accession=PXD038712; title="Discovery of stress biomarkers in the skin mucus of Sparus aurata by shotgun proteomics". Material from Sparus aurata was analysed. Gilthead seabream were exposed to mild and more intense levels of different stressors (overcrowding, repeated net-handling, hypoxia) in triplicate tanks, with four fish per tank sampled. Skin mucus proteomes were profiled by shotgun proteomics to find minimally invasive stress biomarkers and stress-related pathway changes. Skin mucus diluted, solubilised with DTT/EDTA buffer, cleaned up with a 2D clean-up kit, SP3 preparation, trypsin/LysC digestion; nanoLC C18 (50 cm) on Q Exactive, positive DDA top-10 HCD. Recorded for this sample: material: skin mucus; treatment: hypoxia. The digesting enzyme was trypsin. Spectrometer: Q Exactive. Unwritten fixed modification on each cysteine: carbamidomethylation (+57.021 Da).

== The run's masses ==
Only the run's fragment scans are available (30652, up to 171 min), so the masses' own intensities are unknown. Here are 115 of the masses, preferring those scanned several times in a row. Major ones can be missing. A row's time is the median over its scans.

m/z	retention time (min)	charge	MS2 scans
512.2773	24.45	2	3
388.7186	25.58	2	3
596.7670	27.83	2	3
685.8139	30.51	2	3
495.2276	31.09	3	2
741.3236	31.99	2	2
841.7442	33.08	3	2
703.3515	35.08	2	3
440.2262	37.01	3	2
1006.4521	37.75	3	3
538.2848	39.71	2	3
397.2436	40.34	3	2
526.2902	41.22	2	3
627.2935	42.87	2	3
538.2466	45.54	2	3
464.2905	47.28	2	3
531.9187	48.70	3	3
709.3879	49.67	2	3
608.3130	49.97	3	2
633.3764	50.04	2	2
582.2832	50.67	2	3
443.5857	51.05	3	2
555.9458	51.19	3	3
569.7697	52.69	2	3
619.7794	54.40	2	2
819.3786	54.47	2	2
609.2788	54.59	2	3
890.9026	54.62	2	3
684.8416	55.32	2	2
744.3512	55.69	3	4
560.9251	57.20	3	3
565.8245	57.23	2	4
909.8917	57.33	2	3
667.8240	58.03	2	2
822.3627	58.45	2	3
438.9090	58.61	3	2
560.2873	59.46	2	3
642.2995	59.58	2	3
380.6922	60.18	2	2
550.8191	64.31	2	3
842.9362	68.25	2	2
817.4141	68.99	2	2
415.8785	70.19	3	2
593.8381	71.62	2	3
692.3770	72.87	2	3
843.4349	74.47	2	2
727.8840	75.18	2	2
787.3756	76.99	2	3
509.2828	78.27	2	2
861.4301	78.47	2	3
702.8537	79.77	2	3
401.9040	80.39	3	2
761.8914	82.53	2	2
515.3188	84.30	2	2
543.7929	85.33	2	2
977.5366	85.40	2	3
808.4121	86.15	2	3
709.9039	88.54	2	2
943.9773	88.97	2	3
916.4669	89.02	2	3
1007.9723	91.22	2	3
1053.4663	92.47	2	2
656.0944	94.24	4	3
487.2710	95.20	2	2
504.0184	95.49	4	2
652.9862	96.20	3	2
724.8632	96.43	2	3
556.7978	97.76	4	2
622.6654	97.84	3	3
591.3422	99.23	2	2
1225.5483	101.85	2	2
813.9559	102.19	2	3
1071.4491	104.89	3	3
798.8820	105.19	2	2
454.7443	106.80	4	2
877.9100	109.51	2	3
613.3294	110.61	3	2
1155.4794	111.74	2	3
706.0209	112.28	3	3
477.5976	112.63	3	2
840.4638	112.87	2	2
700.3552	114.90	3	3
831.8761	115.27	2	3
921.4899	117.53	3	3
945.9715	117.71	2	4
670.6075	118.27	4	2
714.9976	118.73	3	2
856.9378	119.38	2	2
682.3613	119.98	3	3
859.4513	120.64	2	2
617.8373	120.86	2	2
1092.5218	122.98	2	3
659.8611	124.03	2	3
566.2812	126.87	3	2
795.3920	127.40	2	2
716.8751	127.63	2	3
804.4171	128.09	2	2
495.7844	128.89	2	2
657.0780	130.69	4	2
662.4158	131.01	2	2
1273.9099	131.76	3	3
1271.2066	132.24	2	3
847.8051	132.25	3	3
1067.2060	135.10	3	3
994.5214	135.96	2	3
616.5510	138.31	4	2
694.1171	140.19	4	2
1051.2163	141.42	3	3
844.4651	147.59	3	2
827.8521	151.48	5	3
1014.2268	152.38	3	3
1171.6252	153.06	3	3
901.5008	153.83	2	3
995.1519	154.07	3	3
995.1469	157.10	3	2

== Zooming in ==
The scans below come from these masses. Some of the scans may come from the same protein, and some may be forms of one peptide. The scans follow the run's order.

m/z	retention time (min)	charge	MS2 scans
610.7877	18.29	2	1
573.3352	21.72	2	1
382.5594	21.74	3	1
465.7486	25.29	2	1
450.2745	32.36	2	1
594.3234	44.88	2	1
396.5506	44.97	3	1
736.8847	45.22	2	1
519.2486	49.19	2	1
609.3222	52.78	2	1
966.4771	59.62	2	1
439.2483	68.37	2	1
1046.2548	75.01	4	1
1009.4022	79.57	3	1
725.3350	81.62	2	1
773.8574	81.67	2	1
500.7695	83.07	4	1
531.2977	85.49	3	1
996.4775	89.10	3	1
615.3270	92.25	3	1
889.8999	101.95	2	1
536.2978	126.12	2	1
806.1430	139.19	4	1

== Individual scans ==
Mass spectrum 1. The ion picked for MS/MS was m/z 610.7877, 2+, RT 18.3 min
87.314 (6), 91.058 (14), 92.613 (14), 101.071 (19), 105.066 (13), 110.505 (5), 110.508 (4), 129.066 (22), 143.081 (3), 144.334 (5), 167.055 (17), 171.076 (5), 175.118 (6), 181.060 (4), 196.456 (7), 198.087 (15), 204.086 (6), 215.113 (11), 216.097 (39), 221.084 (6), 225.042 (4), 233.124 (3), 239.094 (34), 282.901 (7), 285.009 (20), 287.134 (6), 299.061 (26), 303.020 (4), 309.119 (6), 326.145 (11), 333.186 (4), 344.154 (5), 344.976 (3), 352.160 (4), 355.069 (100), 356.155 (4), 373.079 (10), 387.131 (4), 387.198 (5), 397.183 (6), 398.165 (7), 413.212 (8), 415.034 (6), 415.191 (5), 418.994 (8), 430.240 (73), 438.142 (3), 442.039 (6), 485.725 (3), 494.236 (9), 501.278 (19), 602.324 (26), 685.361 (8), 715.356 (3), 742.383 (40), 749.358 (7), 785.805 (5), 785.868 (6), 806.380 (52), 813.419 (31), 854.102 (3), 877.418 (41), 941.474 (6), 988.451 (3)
Fragment annotation: 175.118 [y1] | 333.186 [y3] | 430.240 [y4] | 501.278 [y5] | 602.324 [y6] | 749.358 [y7] | 806.380 [y8] | 877.418 [y9] | 129.066 [b2] | 216.097 [b3] | 344.154 [b4] | 415.191 [b5] | 413.212 [y4-NH3] | 685.361 [y7-CH4SO] | 742.383 [y8-CH4SO] | 813.419 [y9-CH4SO] | 941.474 [y10-CH4SO] | 988.451 [y10-NH3] | 494.236 [y10-H2O++] | 198.087 [b3-H2O] | 326.145 [b4-H2O] | 397.183 [b5-H2O] | 398.165 [b5-NH3] | 101.071 [a2] | 387.198 [a5] | 287.134 [internal-ASQ]
Sequences that fit:
1) GASQAGM[Oxidation]TAPGTR (99%)
From: Calponin (cnn2, A0A671UK19)

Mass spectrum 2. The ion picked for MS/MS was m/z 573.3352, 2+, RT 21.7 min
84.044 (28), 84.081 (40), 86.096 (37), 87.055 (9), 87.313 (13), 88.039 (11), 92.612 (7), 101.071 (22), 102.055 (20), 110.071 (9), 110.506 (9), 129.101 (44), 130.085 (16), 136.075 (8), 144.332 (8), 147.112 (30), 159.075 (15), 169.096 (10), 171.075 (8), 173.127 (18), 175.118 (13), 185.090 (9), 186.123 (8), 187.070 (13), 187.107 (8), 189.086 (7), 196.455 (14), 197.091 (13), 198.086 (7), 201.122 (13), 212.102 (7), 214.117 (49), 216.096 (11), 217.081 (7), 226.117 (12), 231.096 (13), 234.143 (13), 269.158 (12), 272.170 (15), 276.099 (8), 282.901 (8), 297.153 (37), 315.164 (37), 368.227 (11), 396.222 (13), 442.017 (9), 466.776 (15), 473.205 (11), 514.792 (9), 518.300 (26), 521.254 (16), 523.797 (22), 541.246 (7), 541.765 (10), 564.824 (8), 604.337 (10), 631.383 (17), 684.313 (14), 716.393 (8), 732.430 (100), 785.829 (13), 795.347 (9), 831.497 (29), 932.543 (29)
Fragment annotation: 147.112 [y1] | 518.300 [y4] | 631.383 [y5] | 732.430 [y6] | 831.497 [y7] | 932.543 [y8] | 466.776 [y8++] | 523.797 [y9++] | 214.117 [b2] | 315.164 [b3] | 129.101 [y1-H2O] | 130.085 [y1-NH3] | 514.792 [y9-H2O++] | 197.091 [b2-NH3] | 297.153 [b3-H2O] | 396.222 [b4-H2O] | 186.123 [a2] | 173.127 [internal-TV-CO] | 198.086 [internal-NT-H2O] | 201.122 [internal-TV] | 216.096 [internal-NT] | 84.081 [imm(K-NH3)] | 86.096 [imm(L/I)] | 87.055 [imm(N)]
Sequences that fit:
1) VNTVTITNRK (99%)
From: F5/8 type C domain-containing protein (A0A671TNG7)

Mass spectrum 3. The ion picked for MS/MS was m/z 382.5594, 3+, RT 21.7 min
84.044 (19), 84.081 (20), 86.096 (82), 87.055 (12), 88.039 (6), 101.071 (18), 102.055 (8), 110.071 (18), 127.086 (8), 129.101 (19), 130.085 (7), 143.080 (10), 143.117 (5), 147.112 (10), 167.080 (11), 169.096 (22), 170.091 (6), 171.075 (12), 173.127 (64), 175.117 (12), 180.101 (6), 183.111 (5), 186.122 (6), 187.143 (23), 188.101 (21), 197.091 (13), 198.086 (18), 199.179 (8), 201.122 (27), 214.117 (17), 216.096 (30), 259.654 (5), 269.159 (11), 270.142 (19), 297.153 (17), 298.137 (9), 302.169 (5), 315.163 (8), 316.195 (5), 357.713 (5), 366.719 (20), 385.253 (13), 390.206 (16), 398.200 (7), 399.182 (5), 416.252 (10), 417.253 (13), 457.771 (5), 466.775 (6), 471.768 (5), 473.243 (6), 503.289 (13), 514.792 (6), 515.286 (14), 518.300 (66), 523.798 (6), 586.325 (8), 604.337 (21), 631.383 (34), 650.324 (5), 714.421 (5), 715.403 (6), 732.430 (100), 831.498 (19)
Same neutral mass as scan 2, at another charge and at about the same time. The peaks in common include that scan's b3, y1, y4, y5, y6, y7, y8++ and y9++.
Fragment annotation: 147.112 [y1] | 417.253 [y3] | 518.300 [y4] | 259.654 [y4++] | 631.383 [y5] | 316.195 [y5++] | 732.430 [y6] | 366.719 [y6++] | 831.498 [y7] | 416.252 [y7++] | 466.775 [y8++] | 523.798 [y9++] | 214.117 [b2] | 315.163 [b3] | 129.101 [y1-H2O] | 130.085 [y1-NH3] | 714.421 [y6-H2O] | 715.403 [y6-NH3] | 357.713 [y6-H2O++] | 457.771 [y8-H2O++] | 514.792 [y9-H2O++] | 197.091 [b2-NH3] | 297.153 [b3-H2O] | 298.137 [b3-NH3] | 186.122 [a2] | 173.127 [internal-TV-CO] | 183.111 [internal-TV-H2O] | 188.101 [internal-NT-CO] | 198.086 [internal-NT-H2O] | 201.122 [internal-TV] | 216.096 [internal-NT] | 302.169 [internal-TVT] | 84.081 [imm(K-NH3)] | 86.096 [imm(L/I)] | 87.055 [imm(N)]
Sequences that fit:
1) VNTVTITNRK (99%)
From: F5/8 type C domain-containing protein (A0A671TNG7)

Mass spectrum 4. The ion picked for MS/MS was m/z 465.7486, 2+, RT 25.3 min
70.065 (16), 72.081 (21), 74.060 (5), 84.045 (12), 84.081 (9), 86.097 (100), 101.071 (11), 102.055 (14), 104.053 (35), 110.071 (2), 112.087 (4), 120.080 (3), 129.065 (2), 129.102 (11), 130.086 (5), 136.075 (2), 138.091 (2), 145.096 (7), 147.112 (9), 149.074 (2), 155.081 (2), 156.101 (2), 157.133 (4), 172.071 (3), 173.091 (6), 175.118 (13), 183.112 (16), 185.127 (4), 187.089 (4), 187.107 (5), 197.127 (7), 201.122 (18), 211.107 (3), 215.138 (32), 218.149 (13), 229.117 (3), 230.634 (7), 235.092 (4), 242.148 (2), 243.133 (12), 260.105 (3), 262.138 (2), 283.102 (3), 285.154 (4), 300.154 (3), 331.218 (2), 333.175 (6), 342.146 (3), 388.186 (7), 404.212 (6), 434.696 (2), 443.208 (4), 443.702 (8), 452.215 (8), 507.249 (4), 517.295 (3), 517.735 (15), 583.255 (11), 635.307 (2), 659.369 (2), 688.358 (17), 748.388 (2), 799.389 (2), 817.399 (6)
Fragment annotation: 147.112 [y1] | 218.149 [y2] | 333.175 [y3] | 404.212 [y4] | 517.295 [y5] | 688.358 [y7] | 817.399 [y8] | 243.133 [b2] | 300.154 [b3] | 129.102 [y1-H2O] | 130.086 [y1-NH3] | 201.122 [y2-NH3] | 799.389 [y8-H2O] | 215.138 [a2] | 157.133 [internal-LA-CO] | 172.071 [internal-GN] | 185.127 [internal-LA] | 285.154 [internal-GNL] | 84.045 [imm(E-H2O)] | 84.081 [imm(K-NH3)] | 86.097 [imm(L/I)] | 102.055 [imm(E)]
Sequences that fit:
1) LEGNLADAK (99%)
From: Lamin A (LMNA, A0A671W445)

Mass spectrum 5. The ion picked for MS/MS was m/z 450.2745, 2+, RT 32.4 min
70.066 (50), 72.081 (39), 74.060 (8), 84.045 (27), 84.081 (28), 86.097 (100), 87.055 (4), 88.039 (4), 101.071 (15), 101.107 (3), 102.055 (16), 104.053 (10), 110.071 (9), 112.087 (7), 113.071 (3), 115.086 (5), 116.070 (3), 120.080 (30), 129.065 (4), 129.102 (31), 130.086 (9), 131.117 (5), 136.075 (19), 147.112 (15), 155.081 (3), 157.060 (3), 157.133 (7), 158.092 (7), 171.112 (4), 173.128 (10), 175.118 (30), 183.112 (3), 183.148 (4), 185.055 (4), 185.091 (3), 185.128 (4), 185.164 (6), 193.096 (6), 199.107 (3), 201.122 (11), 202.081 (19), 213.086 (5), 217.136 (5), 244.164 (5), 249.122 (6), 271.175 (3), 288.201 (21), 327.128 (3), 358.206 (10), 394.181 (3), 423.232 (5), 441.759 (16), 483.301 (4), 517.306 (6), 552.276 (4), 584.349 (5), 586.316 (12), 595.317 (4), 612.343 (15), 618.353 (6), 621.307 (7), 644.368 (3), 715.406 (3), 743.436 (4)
Fragment annotation: 175.118 [y1] | 288.201 [y2] | 644.368 [y5] | 743.436 [y6] | 483.301 [b4] | 612.343 [b5] | 158.092 [y1-NH3] | 271.175 [y2-NH3] | 595.317 [b5-NH3] | 584.349 [a5] | 441.759 [precursor-NH3++] | 72.081 [imm(V)] | 84.045 [imm(E-H2O)] | 86.097 [imm(L/I)] | 87.055 [imm(N)] | 102.055 [imm(E)] | 112.087 [imm(R-NH3)]
Sequences that fit:
1) RVNLELR (99%)
From: Acidic leucine-rich nuclear phosphoprotein 32 family member (LOC115590221, A0A671UQS4)

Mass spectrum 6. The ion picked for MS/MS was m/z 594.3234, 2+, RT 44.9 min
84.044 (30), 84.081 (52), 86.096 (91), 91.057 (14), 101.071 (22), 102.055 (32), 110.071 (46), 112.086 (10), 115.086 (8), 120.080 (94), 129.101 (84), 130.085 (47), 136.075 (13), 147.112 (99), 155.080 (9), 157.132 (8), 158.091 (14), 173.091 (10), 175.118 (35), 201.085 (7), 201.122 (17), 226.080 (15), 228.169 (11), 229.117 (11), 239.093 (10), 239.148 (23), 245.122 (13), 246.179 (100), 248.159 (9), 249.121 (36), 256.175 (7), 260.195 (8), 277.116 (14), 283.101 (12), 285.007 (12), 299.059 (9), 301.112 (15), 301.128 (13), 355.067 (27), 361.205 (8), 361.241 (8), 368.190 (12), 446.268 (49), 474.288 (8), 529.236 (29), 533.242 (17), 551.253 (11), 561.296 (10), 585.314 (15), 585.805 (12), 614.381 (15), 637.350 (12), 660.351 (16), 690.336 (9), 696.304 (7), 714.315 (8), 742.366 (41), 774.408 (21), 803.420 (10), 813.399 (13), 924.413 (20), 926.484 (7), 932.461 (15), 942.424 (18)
Fragment annotation: 175.118 [y1] | 446.268 [y4] | 561.296 [y5] | 690.336 [y6] | 803.420 [y7] | 932.461 [y8] | 256.175 [b2] | 742.366 [b6] | 813.399 [b7] | 926.484 [b8] | 158.091 [y1-NH3] | 245.122 [y2-NH3] | 239.148 [b2-NH3] | 368.190 [b3-NH3] | 585.314 [precursor-H2O++] | 585.805 [precursor-NH3++] | 84.044 [imm(E-H2O)] | 86.096 [imm(L/I)] | 102.055 [imm(E)] | 112.086 [imm(R-NH3)]
Sequences that fit:
1) VRELEDALSR (99%)
From: Lamin A (LMNA, A0A671W445)

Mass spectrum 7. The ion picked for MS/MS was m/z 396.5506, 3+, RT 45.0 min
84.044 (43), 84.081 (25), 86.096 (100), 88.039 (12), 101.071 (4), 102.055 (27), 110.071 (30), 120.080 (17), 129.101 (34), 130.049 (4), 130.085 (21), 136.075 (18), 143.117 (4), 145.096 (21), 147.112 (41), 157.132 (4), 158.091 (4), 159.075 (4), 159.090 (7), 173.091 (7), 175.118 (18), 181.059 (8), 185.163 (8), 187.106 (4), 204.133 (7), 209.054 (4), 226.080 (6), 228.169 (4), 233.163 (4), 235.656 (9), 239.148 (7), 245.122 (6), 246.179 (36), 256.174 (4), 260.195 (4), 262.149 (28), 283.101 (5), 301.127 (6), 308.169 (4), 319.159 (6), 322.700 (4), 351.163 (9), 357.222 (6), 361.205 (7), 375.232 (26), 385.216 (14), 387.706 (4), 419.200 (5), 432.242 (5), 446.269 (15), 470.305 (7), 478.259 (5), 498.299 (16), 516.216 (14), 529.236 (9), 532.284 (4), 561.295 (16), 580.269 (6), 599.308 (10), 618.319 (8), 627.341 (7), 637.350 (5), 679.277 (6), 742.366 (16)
Same neutral mass as scan 6, in a different charge state and at about the same time. The peaks in common include that scan's b2, b6, y1, y4 and y5.
Fragment annotation: 175.118 [y1] | 262.149 [y2] | 375.232 [y3] | 446.269 [y4] | 561.295 [y5] | 256.174 [b2] | 385.216 [b3] | 498.299 [b4] | 627.341 [b5] | 742.366 [b6] | 158.091 [y1-NH3] | 245.122 [y2-NH3] | 239.148 [b2-NH3] | 120.080 [b2-NH3++] | 357.222 [a3] | 470.305 [a4] | 84.044 [imm(E-H2O)] | 86.096 [imm(L/I)] | 88.039 [imm(D)] | 102.055 [imm(E)]
Sequences that fit:
1) VRELEDALSR (98%)
From: Lamin A (LMNA, A0A671W445)

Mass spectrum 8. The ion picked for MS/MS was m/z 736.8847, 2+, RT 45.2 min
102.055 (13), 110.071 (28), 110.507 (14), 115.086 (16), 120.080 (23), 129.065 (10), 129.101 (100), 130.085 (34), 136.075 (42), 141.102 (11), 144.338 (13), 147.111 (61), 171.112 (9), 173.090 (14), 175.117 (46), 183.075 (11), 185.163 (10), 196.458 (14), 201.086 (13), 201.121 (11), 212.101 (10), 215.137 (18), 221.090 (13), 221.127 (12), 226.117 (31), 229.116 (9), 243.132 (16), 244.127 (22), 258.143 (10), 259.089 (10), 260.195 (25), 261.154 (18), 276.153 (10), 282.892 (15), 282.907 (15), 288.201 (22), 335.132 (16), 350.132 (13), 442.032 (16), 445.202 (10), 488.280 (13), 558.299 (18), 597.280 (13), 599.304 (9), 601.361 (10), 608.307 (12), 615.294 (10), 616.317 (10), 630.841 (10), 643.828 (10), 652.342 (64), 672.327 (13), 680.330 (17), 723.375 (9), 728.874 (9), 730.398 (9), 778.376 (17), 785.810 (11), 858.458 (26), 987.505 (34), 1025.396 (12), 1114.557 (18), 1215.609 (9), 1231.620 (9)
Fragment annotation: 175.117 [y1] | 288.201 [y2] | 488.280 [y4] | 601.361 [y5] | 730.398 [y6] | 858.458 [y7] | 987.505 [y8] | 558.299 [y9++] | 680.330 [y11++] | 243.132 [b2] | 615.294 [b5] | 597.280 [b5-H2O] | 215.137 [a2] | 102.055 [imm(E)]
Sequences that fit:
1) LEDKEQEIAEIR (99%)
From: Lamin A (LMNA, A0A671W445)

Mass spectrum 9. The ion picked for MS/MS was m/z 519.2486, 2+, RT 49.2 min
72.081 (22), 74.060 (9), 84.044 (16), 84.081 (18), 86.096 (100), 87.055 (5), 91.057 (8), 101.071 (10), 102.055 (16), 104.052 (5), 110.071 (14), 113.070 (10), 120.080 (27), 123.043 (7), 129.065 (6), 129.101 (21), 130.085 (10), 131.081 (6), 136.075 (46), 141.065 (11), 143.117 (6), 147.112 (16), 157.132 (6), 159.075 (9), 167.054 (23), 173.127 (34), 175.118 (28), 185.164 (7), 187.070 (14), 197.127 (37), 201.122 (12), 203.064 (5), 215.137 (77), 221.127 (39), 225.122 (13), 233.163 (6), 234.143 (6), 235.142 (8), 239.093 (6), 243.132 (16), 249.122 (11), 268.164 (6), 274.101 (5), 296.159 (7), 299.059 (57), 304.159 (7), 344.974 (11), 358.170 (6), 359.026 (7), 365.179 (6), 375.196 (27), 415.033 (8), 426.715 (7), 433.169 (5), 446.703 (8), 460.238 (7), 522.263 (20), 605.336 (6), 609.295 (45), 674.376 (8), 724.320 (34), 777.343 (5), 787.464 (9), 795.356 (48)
Fragment annotation: 175.118 [y1] | 304.159 [y2] | 375.196 [y3] | 522.263 [y4] | 609.295 [y5] | 724.320 [y6] | 795.356 [y7] | 243.132 [b2] | 358.170 [y3-NH3] | 777.343 [y7-H2O] | 225.122 [b2-H2O] | 296.159 [b3-H2O] | 102.055 [a1] | 215.137 [a2] | 159.075 [internal-AD-CO] | 187.070 [internal-AD] | 203.064 [internal-DS] | 274.101 [internal-ADS] | 84.044 [imm(E-H2O)] | 86.096 [imm(L/I)] | 120.080 [imm(F)]
Sequences that fit:
1) ELADSFAER (99%)
From: Nuclear factor 7, brain-like (LOC115595916, A0A671XLX3)

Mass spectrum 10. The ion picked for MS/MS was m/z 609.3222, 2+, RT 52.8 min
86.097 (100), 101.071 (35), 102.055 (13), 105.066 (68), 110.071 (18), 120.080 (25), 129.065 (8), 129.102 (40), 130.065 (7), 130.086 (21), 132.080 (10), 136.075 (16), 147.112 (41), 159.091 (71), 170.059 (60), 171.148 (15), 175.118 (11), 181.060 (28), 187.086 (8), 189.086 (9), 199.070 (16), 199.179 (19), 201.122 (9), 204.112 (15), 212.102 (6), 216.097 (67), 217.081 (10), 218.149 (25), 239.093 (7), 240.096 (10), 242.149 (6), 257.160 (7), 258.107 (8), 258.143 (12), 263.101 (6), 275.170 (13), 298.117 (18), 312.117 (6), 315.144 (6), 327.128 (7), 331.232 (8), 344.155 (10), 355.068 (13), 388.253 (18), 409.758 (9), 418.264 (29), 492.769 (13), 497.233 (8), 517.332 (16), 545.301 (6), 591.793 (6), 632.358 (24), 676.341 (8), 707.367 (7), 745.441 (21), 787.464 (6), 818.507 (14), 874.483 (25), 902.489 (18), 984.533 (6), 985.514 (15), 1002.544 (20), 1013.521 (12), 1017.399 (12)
Fragment annotation: 147.112 [y1] | 218.149 [y2] | 331.232 [y3] | 418.264 [y4] | 517.332 [y5] | 632.358 [y6] | 745.441 [y7] | 874.483 [y8] | 1002.544 [y9] | 216.097 [b2] | 344.155 [b3] | 129.102 [y1-H2O] | 130.086 [y1-NH3] | 201.122 [y2-NH3] | 984.533 [y9-H2O] | 985.514 [y9-NH3] | 492.769 [y9-H2O++] | 199.070 [b2-NH3] | 327.128 [b3-NH3] | 86.097 [imm(L/I)] | 101.071 [imm(Q)] | 102.055 [imm(E)]
Sequences that fit:
1) SQQELDVSLAK (99%)
From: Tripartite motif-containing protein 16-like (A0A671TRN1)

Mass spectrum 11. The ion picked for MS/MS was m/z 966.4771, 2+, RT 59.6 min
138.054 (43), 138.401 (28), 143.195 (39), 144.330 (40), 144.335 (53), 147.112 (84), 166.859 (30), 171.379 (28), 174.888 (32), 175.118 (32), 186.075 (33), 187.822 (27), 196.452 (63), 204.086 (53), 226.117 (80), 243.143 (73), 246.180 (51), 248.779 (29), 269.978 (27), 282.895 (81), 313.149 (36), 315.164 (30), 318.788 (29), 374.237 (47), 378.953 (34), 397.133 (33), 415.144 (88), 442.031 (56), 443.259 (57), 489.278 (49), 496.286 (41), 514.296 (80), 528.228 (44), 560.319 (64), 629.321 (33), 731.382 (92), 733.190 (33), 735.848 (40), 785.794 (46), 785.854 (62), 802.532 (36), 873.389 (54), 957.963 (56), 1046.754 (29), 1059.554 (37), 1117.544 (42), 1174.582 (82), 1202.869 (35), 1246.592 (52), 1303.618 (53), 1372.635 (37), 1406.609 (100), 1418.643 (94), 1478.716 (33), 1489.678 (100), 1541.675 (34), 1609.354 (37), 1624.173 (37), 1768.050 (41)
Fragment annotation: 147.112 [y1] | 246.180 [y2] | 374.237 [y3] | 560.319 [y4] | 731.382 [y6] | 1059.554 [y9] | 1174.582 [y10] | 1303.618 [y11] | 1418.643 [y12] | 1489.678 [y13] | 315.164 [b3] | 443.259 [b4] | 514.296 [b5] | 629.321 [b6] | 873.389 [b8] | 1372.635 [b13] | 496.286 [b5-H2O] | 1541.675 [b14-NH3] | 957.963 [precursor-NH3++]
Sequences that fit:
1) LSNKADEDQSLGNWQVK (99%)
From: Lamin A (LMNA, A0A671W445)

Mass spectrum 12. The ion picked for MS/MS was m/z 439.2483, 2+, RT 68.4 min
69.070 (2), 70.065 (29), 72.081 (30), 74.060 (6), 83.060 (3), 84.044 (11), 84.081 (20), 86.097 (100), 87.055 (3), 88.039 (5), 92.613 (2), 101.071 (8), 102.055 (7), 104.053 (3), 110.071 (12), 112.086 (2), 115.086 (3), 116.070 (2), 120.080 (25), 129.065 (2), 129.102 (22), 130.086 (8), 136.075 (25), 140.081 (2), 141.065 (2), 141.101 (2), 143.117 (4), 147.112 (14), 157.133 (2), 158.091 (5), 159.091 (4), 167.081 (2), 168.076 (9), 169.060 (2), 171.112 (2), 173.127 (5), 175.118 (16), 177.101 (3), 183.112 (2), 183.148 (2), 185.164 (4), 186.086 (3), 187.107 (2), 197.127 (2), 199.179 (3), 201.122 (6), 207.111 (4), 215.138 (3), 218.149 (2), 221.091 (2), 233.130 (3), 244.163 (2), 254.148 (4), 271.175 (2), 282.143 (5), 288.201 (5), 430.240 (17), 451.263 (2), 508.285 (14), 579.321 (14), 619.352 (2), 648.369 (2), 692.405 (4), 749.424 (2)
Fragment annotation: 175.118 [y1] | 288.201 [y2] | 451.263 [y3] | 508.285 [y4] | 579.321 [y5] | 692.405 [y6] | 749.424 [y7] | 186.086 [b2] | 168.076 [b2-H2O] | 169.060 [b2-NH3] | 282.143 [b3-NH3] | 101.071 [a1] | 158.091 [a2] | 271.175 [a3] | 430.240 [precursor-H2O++] | 129.065 [internal-AG] | 143.117 [internal-GL-CO] | 171.112 [internal-GL] | 221.091 [internal-GY] | 84.044 [imm(Q-NH3)] | 86.097 [imm(L/I)] | 112.086 [imm(R-NH3)] | 136.075 [imm(Y)]
Sequences that fit:
1) QGLAGYLR (99%)
From: Ring finger protein 31 (RNF31, A0A671YEL0)

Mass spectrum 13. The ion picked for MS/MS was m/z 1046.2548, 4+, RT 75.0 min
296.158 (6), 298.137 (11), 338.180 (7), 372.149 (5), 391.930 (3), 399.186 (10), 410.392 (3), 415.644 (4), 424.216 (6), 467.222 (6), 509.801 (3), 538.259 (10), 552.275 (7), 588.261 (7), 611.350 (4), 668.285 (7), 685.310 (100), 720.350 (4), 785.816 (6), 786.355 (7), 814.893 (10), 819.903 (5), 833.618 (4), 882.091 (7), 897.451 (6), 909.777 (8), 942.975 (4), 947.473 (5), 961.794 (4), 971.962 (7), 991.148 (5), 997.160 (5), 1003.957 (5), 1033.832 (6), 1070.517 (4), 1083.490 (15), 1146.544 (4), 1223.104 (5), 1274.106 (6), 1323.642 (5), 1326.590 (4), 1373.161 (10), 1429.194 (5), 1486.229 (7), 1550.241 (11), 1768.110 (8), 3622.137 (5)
Fragment annotation: 588.261 [y5] | 685.310 [y6] | 786.355 [y7] | 1083.490 [y10] | 338.180 [b3] | 467.222 [b4] | 538.259 [b5] | 971.962 [b19++] | 1429.194 [b28++] | 1486.229 [b29++] | 991.148 [b29+++] | 1550.241 [b30++] | 1033.832 [b30+++] | 372.149 [y3-H2O] | 668.285 [y6-NH3] | 819.903 [b16-NH3++] | 296.158 [internal-TPP] | 298.137 [internal-EAP] | 399.186 [internal-PAET] | 424.216 [internal-PPTQ] | 552.275 [internal-PPTQQ]
Sequences that fit:
1) SIHEAPRPPEQGPTSAATDKPATATMTINQPAETPPTQQD (90%)
From: Taxilin gamma (txlng, A0A671UKP5)

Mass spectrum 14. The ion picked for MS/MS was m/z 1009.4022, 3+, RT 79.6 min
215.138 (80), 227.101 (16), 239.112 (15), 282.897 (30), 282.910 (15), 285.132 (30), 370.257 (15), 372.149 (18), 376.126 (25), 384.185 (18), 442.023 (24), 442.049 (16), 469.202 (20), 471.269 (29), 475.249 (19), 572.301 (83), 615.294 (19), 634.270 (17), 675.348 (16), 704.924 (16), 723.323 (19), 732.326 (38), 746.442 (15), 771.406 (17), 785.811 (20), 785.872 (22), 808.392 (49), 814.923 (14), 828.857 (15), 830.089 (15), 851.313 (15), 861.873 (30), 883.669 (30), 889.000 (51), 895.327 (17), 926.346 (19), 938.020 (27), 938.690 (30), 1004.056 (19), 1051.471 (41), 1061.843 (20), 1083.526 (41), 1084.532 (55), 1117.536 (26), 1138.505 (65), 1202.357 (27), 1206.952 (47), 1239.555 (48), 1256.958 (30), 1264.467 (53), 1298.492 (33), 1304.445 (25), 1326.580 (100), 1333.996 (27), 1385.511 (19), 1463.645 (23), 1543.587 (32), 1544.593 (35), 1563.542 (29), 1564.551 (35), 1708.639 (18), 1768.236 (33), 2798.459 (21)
Fragment annotation: 808.392 [y6] | 1051.471 [y9] | 1138.505 [y10] | 1239.555 [y11] | 1326.580 [y12] | 1463.645 [y13] | 732.326 [y13++] | 861.873 [y16++] | 1206.952 [y22++] | 1264.467 [y23++] | 889.000 [y24+++] | 938.020 [y25+++] | 215.138 [b2] | 1304.445 [b11] | 1563.542 [b14] | 723.323 [y13-H2O++] | 1564.551 [b14 isotope]
Sequences that fit:
1) TLFHDDDDDDDMGAHSTSGADNEYNLR (90%)
From: Lamin A (LMNA, A0A671W445)

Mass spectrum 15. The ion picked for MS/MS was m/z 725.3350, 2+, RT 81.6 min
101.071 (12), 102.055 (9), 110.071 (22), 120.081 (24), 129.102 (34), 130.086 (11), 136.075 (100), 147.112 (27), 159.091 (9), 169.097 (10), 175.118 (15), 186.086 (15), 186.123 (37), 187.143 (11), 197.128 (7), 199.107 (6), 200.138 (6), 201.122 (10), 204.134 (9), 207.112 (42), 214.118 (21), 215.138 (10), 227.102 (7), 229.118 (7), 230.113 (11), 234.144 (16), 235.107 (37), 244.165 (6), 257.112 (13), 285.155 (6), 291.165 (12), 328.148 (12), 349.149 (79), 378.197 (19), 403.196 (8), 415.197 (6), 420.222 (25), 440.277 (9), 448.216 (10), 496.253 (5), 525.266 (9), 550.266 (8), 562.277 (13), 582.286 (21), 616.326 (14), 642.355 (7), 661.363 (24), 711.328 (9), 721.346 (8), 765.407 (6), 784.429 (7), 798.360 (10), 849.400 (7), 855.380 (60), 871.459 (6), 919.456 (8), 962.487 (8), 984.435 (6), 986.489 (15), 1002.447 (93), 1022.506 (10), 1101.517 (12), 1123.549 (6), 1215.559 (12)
Fragment annotation: 147.112 [y1] | 204.134 [y2] | 291.165 [y3] | 378.197 [y4] | 525.266 [y5] | 582.286 [y6] | 711.328 [y7] | 798.360 [y8] | 855.380 [y9] | 1002.447 [y10] | 1101.517 [y11] | 1215.559 [y12] | 235.107 [b2] | 349.149 [b3] | 448.216 [b4] | 129.102 [y1-H2O] | 130.086 [y1-NH3] | 186.123 [y2-H2O] | 984.435 [y10-H2O] | 207.112 [a2] | 420.222 [a4] | 186.086 [internal-AN] | 214.118 [internal-NV] | 285.155 [internal-ANV] | 102.055 [imm(E)] | 120.081 [imm(F)] | 136.075 [imm(Y)]
Sequences that fit:
1) YANVFGSEGFSSGK (99%)
From: Nuclear factor 7, brain-like (LOC115595916, A0A671XLX3)

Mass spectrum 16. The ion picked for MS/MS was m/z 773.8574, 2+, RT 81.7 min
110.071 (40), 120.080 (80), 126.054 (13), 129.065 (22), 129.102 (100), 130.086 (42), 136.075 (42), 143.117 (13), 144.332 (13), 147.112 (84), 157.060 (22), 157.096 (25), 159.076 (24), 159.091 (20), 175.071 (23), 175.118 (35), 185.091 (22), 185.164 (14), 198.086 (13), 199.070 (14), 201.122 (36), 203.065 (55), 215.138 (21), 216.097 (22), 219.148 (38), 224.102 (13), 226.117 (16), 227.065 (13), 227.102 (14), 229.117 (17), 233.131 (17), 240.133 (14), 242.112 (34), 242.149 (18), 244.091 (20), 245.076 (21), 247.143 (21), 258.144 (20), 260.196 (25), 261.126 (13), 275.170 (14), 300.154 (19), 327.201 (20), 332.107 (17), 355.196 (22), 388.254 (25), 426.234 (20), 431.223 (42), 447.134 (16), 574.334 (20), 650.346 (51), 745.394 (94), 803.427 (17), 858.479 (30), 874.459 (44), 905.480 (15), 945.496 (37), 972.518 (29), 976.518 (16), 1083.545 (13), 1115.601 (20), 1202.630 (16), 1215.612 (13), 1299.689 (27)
Fragment annotation: 147.112 [y1] | 260.196 [y2] | 388.254 [y3] | 574.334 [y4] | 745.394 [y6] | 858.479 [y7] | 972.518 [y8] | 1215.612 [y10] | 203.065 [b2] | 332.107 [b3] | 447.134 [b4] | 129.102 [y1-H2O] | 130.086 [y1-NH3] | 1083.545 [y9-NH3] | 175.071 [a2] | 159.091 [imm(W)]
Sequences that fit:
1) SDEDQNLGNWQLK (99%)
From: a variant or close relative of Lamin A (LMNA, A0A671W445)

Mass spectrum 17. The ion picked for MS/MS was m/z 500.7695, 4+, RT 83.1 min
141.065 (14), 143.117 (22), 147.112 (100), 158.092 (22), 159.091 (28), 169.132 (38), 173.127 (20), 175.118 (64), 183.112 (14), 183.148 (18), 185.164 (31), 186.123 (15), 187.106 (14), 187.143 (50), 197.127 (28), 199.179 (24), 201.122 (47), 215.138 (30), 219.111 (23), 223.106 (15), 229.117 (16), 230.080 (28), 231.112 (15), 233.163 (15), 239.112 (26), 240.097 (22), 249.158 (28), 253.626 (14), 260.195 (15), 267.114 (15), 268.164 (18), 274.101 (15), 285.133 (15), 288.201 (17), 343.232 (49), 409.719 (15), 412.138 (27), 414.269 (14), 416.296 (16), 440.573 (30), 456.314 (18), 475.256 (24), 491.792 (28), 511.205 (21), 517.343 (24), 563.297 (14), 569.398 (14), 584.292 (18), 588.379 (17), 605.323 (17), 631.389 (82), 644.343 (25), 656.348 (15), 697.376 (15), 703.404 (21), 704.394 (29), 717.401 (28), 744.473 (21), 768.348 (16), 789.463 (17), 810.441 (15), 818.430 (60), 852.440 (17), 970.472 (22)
Fragment annotation: 175.118 [y1] | 416.296 [y3] | 517.343 [y4] | 588.379 [y5] | 703.404 [y6] | 818.430 [y7] | 409.719 [y7++] | 158.092 [y1-NH3]
Sequences that fit:
1) VCGRPLITDGIDDATLKR (90%)
From: Beta-2-glycoprotein 1 (APOH, A0A671UAX0)

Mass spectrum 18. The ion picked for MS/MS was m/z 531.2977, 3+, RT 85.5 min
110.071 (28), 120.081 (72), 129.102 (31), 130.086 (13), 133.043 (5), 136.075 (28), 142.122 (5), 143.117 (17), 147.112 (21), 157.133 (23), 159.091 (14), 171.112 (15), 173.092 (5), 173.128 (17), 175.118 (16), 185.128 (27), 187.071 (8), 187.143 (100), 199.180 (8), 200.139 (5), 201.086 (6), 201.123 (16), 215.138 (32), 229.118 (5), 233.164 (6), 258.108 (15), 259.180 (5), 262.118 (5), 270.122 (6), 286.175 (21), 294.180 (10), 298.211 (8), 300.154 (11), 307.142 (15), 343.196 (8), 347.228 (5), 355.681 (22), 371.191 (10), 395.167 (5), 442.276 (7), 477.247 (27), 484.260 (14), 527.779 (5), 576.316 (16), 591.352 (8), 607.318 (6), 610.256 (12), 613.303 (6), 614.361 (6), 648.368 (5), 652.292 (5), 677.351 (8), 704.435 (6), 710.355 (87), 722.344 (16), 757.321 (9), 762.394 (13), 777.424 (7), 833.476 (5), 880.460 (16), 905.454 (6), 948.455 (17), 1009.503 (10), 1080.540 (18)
Fragment annotation: 175.118 [y1] | 484.260 [y4] | 613.303 [y5] | 710.355 [y6] | 355.681 [y6++] | 880.460 [y8] | 1009.503 [y9] | 1080.540 [y10] | 215.138 [b2] | 286.175 [b3] | 187.143 [a2] | 258.108 [internal-AEG] | 298.211 [internal-IAI] | 300.154 [internal-EGI] | 371.191 [internal-IAEG] | 110.071 [imm(H)]
Sequences that fit:
1) TIAIIAEGIPEAHTR (99%)
From: a variant or close relative of ATP-citrate synthase (ACLY, A0A671Y113)

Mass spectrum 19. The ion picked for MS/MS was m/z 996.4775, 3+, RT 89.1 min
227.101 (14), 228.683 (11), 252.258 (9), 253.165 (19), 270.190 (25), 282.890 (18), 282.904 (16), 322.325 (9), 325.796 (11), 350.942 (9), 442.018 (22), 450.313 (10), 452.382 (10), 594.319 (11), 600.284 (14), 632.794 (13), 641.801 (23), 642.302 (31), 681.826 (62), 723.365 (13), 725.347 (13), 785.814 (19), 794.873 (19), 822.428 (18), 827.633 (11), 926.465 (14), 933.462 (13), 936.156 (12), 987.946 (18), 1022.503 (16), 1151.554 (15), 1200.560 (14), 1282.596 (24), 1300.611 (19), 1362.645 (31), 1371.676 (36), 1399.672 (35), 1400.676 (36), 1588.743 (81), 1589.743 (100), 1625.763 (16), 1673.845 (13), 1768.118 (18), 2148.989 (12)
Fragment annotation: 594.319 [y5] | 723.365 [y6] | 822.428 [y7] | 1022.503 [y9] | 1151.554 [y10] | 1362.645 [y12] | 681.826 [y12++] | 1588.743 [y14] | 794.873 [y14++] | 270.190 [b2] | 926.465 [b8] | 600.284 [b11++] | 1300.611 [b12] | 1399.672 [b13] | 1625.763 [b15] | 933.462 [y8-H2O] | 253.165 [b2-NH3] | 1282.596 [b12-H2O] | 641.801 [b12-H2O++] | 642.302 [b12-NH3++] | 1371.676 [a13] | 227.101 [internal-PE] | 1400.676 [b13 isotope] | 1589.743 [y14 isotope]
Sequences that fit:
1) IRPETSQNSGETVPEPNEAEVENSVFK (90%)
From: Probable RNA polymerase II nuclear localization protein SLC7A6OS (slc7a6os, A0A671TG78)

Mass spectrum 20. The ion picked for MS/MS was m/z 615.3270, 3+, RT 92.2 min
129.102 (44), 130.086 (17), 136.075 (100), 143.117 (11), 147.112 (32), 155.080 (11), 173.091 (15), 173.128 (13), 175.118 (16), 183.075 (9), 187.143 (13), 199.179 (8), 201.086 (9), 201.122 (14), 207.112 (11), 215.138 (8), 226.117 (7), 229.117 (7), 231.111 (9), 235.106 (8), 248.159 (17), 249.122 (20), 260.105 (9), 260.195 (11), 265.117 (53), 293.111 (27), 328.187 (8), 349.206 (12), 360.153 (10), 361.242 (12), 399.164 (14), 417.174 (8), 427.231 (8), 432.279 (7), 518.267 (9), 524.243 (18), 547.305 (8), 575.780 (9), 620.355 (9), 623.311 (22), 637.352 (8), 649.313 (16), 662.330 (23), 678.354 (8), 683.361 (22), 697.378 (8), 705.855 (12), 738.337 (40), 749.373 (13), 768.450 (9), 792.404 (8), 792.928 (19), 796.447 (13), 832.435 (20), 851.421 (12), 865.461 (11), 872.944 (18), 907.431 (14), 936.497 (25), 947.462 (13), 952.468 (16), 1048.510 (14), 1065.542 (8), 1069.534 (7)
Compared with scan 17, this peptide measures about 156.09 Da lighter. Shifted by that mass: scan 17's y5 to 432.279 (y4 here), y6 to 547.305 (y5 here), y7 to 662.330 (y6 here).
Fragment annotation: 147.112 [y1] | 260.195 [y2] | 361.242 [y3] | 432.279 [y4] | 547.305 [y5] | 662.330 [y6] | 832.435 [y8] | 947.462 [y9] | 1048.510 [y10] | 792.928 [y15++] | 872.944 [y16++] | 260.105 [b2] | 683.361 [b6] | 796.447 [b7] | 1069.534 [b10] | 129.102 [y1-H2O] | 130.086 [y1-NH3] | 768.450 [a7]
Sequences that fit:
1) VCGRPLITDGIDDATLK (99%)
From: Beta-2-glycoprotein 1 (APOH, A0A671UAX0)
Apparently also in the isolation window: EAFSLFDKDGDGTITTK (3+, m/z 615.64): 201.086 [b2] | 248.159 [y2] | 349.206 [y3] | 620.355 [y6] | 792.404 [y8] | 907.431 [y9]

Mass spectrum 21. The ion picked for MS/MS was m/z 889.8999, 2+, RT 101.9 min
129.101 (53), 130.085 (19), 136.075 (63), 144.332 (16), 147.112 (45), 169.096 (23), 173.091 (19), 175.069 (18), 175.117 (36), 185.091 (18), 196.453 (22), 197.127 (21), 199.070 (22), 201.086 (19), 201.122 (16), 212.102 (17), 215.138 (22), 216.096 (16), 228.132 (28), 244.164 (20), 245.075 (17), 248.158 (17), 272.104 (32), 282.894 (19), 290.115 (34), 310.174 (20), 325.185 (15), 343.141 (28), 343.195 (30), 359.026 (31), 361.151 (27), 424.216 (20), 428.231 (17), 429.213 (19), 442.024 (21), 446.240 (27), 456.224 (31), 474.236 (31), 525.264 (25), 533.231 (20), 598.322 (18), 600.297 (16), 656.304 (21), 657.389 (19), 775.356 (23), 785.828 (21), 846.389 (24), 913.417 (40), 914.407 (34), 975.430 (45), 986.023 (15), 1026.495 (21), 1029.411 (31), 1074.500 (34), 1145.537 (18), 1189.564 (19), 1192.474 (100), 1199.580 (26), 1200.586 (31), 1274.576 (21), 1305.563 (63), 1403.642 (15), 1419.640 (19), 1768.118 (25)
Fragment annotation: 147.112 [y1] | 310.174 [y2] | 424.216 [y3] | 525.264 [y4] | 656.304 [y5] | 1029.411 [y8] | 1192.474 [y9] | 1305.563 [y10] | 290.115 [b3] | 361.151 [b4] | 474.236 [b5] | 129.101 [y1-H2O] | 130.085 [y1-NH3] | 272.104 [b3-H2O] | 343.141 [b4-H2O] | 456.224 [b5-H2O] | 446.240 [a5] | 343.195 [internal-GTAL] | 136.075 [imm(Y)]
Sequences that fit:
1) MGTALIYDEEMTNYK (99%)
From: Histone deacetylase 10 (hdac10, A0A671YS73)

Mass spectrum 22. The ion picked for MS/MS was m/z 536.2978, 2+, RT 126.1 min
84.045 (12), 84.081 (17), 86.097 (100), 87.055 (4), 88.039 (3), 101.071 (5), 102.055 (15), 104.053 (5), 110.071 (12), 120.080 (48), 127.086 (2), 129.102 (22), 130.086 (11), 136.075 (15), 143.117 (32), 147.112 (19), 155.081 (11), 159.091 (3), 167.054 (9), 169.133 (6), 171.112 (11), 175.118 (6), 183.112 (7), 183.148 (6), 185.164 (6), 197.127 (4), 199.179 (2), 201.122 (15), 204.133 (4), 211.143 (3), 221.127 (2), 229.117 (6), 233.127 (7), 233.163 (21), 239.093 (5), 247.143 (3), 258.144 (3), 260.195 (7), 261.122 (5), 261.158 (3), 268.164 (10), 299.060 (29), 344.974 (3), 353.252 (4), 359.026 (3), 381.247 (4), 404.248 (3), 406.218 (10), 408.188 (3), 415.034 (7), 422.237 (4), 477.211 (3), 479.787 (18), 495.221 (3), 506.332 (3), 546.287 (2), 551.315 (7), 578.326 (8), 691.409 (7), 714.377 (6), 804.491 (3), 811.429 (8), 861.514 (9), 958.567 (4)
Fragment annotation: 147.112 [y1] | 204.133 [y2] | 404.248 [y4] | 551.315 [y5] | 714.377 [y6] | 811.429 [y7] | 406.218 [y7++] | 261.158 [b2] | 129.102 [y1-H2O] | 130.086 [y1-NH3] | 233.163 [a2] | 258.144 [internal-SIG] | 408.188 [internal-FPY] | 495.221 [internal-PYFS] | 84.081 [imm(K-NH3)] | 86.097 [imm(L/I)] | 120.080 [imm(F)] | 136.075 [imm(Y)]
Sequences that fit:
1) LFPYFSIGK (99%)
From: Nuclear factor 7, brain-like (LOC115595916, A0A671XLX3)

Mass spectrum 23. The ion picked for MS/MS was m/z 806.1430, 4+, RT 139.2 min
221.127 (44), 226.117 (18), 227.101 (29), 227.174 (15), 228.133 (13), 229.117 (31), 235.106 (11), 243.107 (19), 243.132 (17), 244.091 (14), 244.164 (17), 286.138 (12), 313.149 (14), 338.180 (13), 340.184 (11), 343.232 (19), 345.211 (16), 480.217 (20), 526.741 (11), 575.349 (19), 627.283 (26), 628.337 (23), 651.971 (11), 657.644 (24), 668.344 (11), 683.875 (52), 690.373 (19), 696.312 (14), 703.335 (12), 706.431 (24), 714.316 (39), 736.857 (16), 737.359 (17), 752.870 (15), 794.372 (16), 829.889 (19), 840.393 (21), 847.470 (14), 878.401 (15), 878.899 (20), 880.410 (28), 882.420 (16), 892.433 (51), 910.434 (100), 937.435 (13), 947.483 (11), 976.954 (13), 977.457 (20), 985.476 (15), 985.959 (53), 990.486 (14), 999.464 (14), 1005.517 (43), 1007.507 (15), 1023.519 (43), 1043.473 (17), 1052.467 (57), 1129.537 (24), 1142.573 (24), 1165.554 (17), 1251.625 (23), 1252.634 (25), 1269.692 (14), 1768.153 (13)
Fragment annotation: 575.349 [y5] | 690.373 [y6] | 892.433 [y8] | 1005.517 [y9] | 1142.573 [y10] | 628.337 [y11++] | 736.857 [y13++] | 794.372 [y14++] | 829.889 [y15++] | 880.410 [y16++] | 937.435 [y17++] | 985.959 [y18++] | 657.644 [y18+++] | 1043.473 [y19++] | 244.091 [b2] | 480.217 [b4] | 627.283 [b5] | 714.316 [b6] | 910.434 [b8] | 1023.519 [b9] | 1251.625 [b11] | 1165.554 [b21++] | 976.954 [y18-H2O++] | 977.457 [y18-NH3++] | 696.312 [b6-H2O] | 227.174 [internal-IL] | 228.133 [internal-QV] | 229.117 [internal-LD] | 235.106 [internal-FS] | 313.149 [internal-PNT] | 338.180 [internal-HLS] | 737.359 [y13++ isotope] | 1252.634 [b11 isotope]
Sequences that fit:
1) DQVHFSPVILDPNTAN[Deamidated]GCLHLSDDLTSVR (98%)
From: Nuclear factor 7, brain-like (LOC115595916, A0A671XLX3)

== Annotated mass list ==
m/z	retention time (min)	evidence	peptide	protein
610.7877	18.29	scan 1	GASQAGM[Oxidation]TAPGTR	cnn2
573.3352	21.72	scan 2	VNTVTITNRK	F5/8 type C domain-containing protein (A0A671TNG7)
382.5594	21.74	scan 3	VNTVTITNRK	F5/8 type C domain-containing protein (A0A671TNG7)
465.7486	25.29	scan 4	LEGNLADAK	LMNA
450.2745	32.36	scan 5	RVNLELR	Acidic leucine-rich nuclear phosphoprotein 32 family member (A0A671UQS4)
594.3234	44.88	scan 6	VRELEDALSR	LMNA
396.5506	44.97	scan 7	VRELEDALSR	LMNA
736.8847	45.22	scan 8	LEDKEQEIAEIR	LMNA
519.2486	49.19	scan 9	ELADSFAER	Nuclear factor 7, brain-like (A0A671XLX3)
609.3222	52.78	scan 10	SQQELDVSLAK	Tripartite motif-containing protein 16-like (A0A671TRN1)
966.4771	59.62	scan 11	LSNKADEDQSLGNWQVK	LMNA
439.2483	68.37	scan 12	QGLAGYLR	RNF31
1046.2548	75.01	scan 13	SIHEAPRPPEQGPTSAATDKPATATMTINQPAETPPTQQD	txlng
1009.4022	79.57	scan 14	TLFHDDDDDDDMGAHSTSGADNEYNLR	LMNA
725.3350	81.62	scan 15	YANVFGSEGFSSGK	Nuclear factor 7, brain-like (A0A671XLX3)
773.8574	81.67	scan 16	SDEDQNLGNWQLK	a variant or close relative of LMNA
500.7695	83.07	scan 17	VCGRPLITDGIDDATLKR	APOH
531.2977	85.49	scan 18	TIAIIAEGIPEAHTR	a variant or close relative of ACLY
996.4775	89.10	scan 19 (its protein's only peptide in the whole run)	IRPETSQNSGETVPEPNEAEVENSVFK	slc7a6os (rests on one peptide)
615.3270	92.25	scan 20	VCGRPLITDGIDDATLK	APOH
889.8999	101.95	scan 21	MGTALIYDEEMTNYK	hdac10
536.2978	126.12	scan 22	LFPYFSIGK	Nuclear factor 7, brain-like (A0A671XLX3)
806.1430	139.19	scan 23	DQVHFSPVILDPNTAN[Deamidated]GCLHLSDDLTSVR	Nuclear factor 7, brain-like (A0A671XLX3)

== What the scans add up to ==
- Scans 4, 6, 7, 8, 11, 14 and 16: 6 peptides of Lamin A (LMNA, A0A671W445) or of its close relatives.
- Scans 9, 15, 22 and 23: 4 peptides of Nuclear factor 7, brain-like (LOC115595916, A0A671XLX3). These scans cover residues 70-78, 298-326, 344-357 and 453-461 of its 479 residues.
- Scans 17 and 20: 2 peptides of Beta-2-glycoprotein 1 (APOH, A0A671UAX0). These scans cover residues 24-41 of its 365 residues.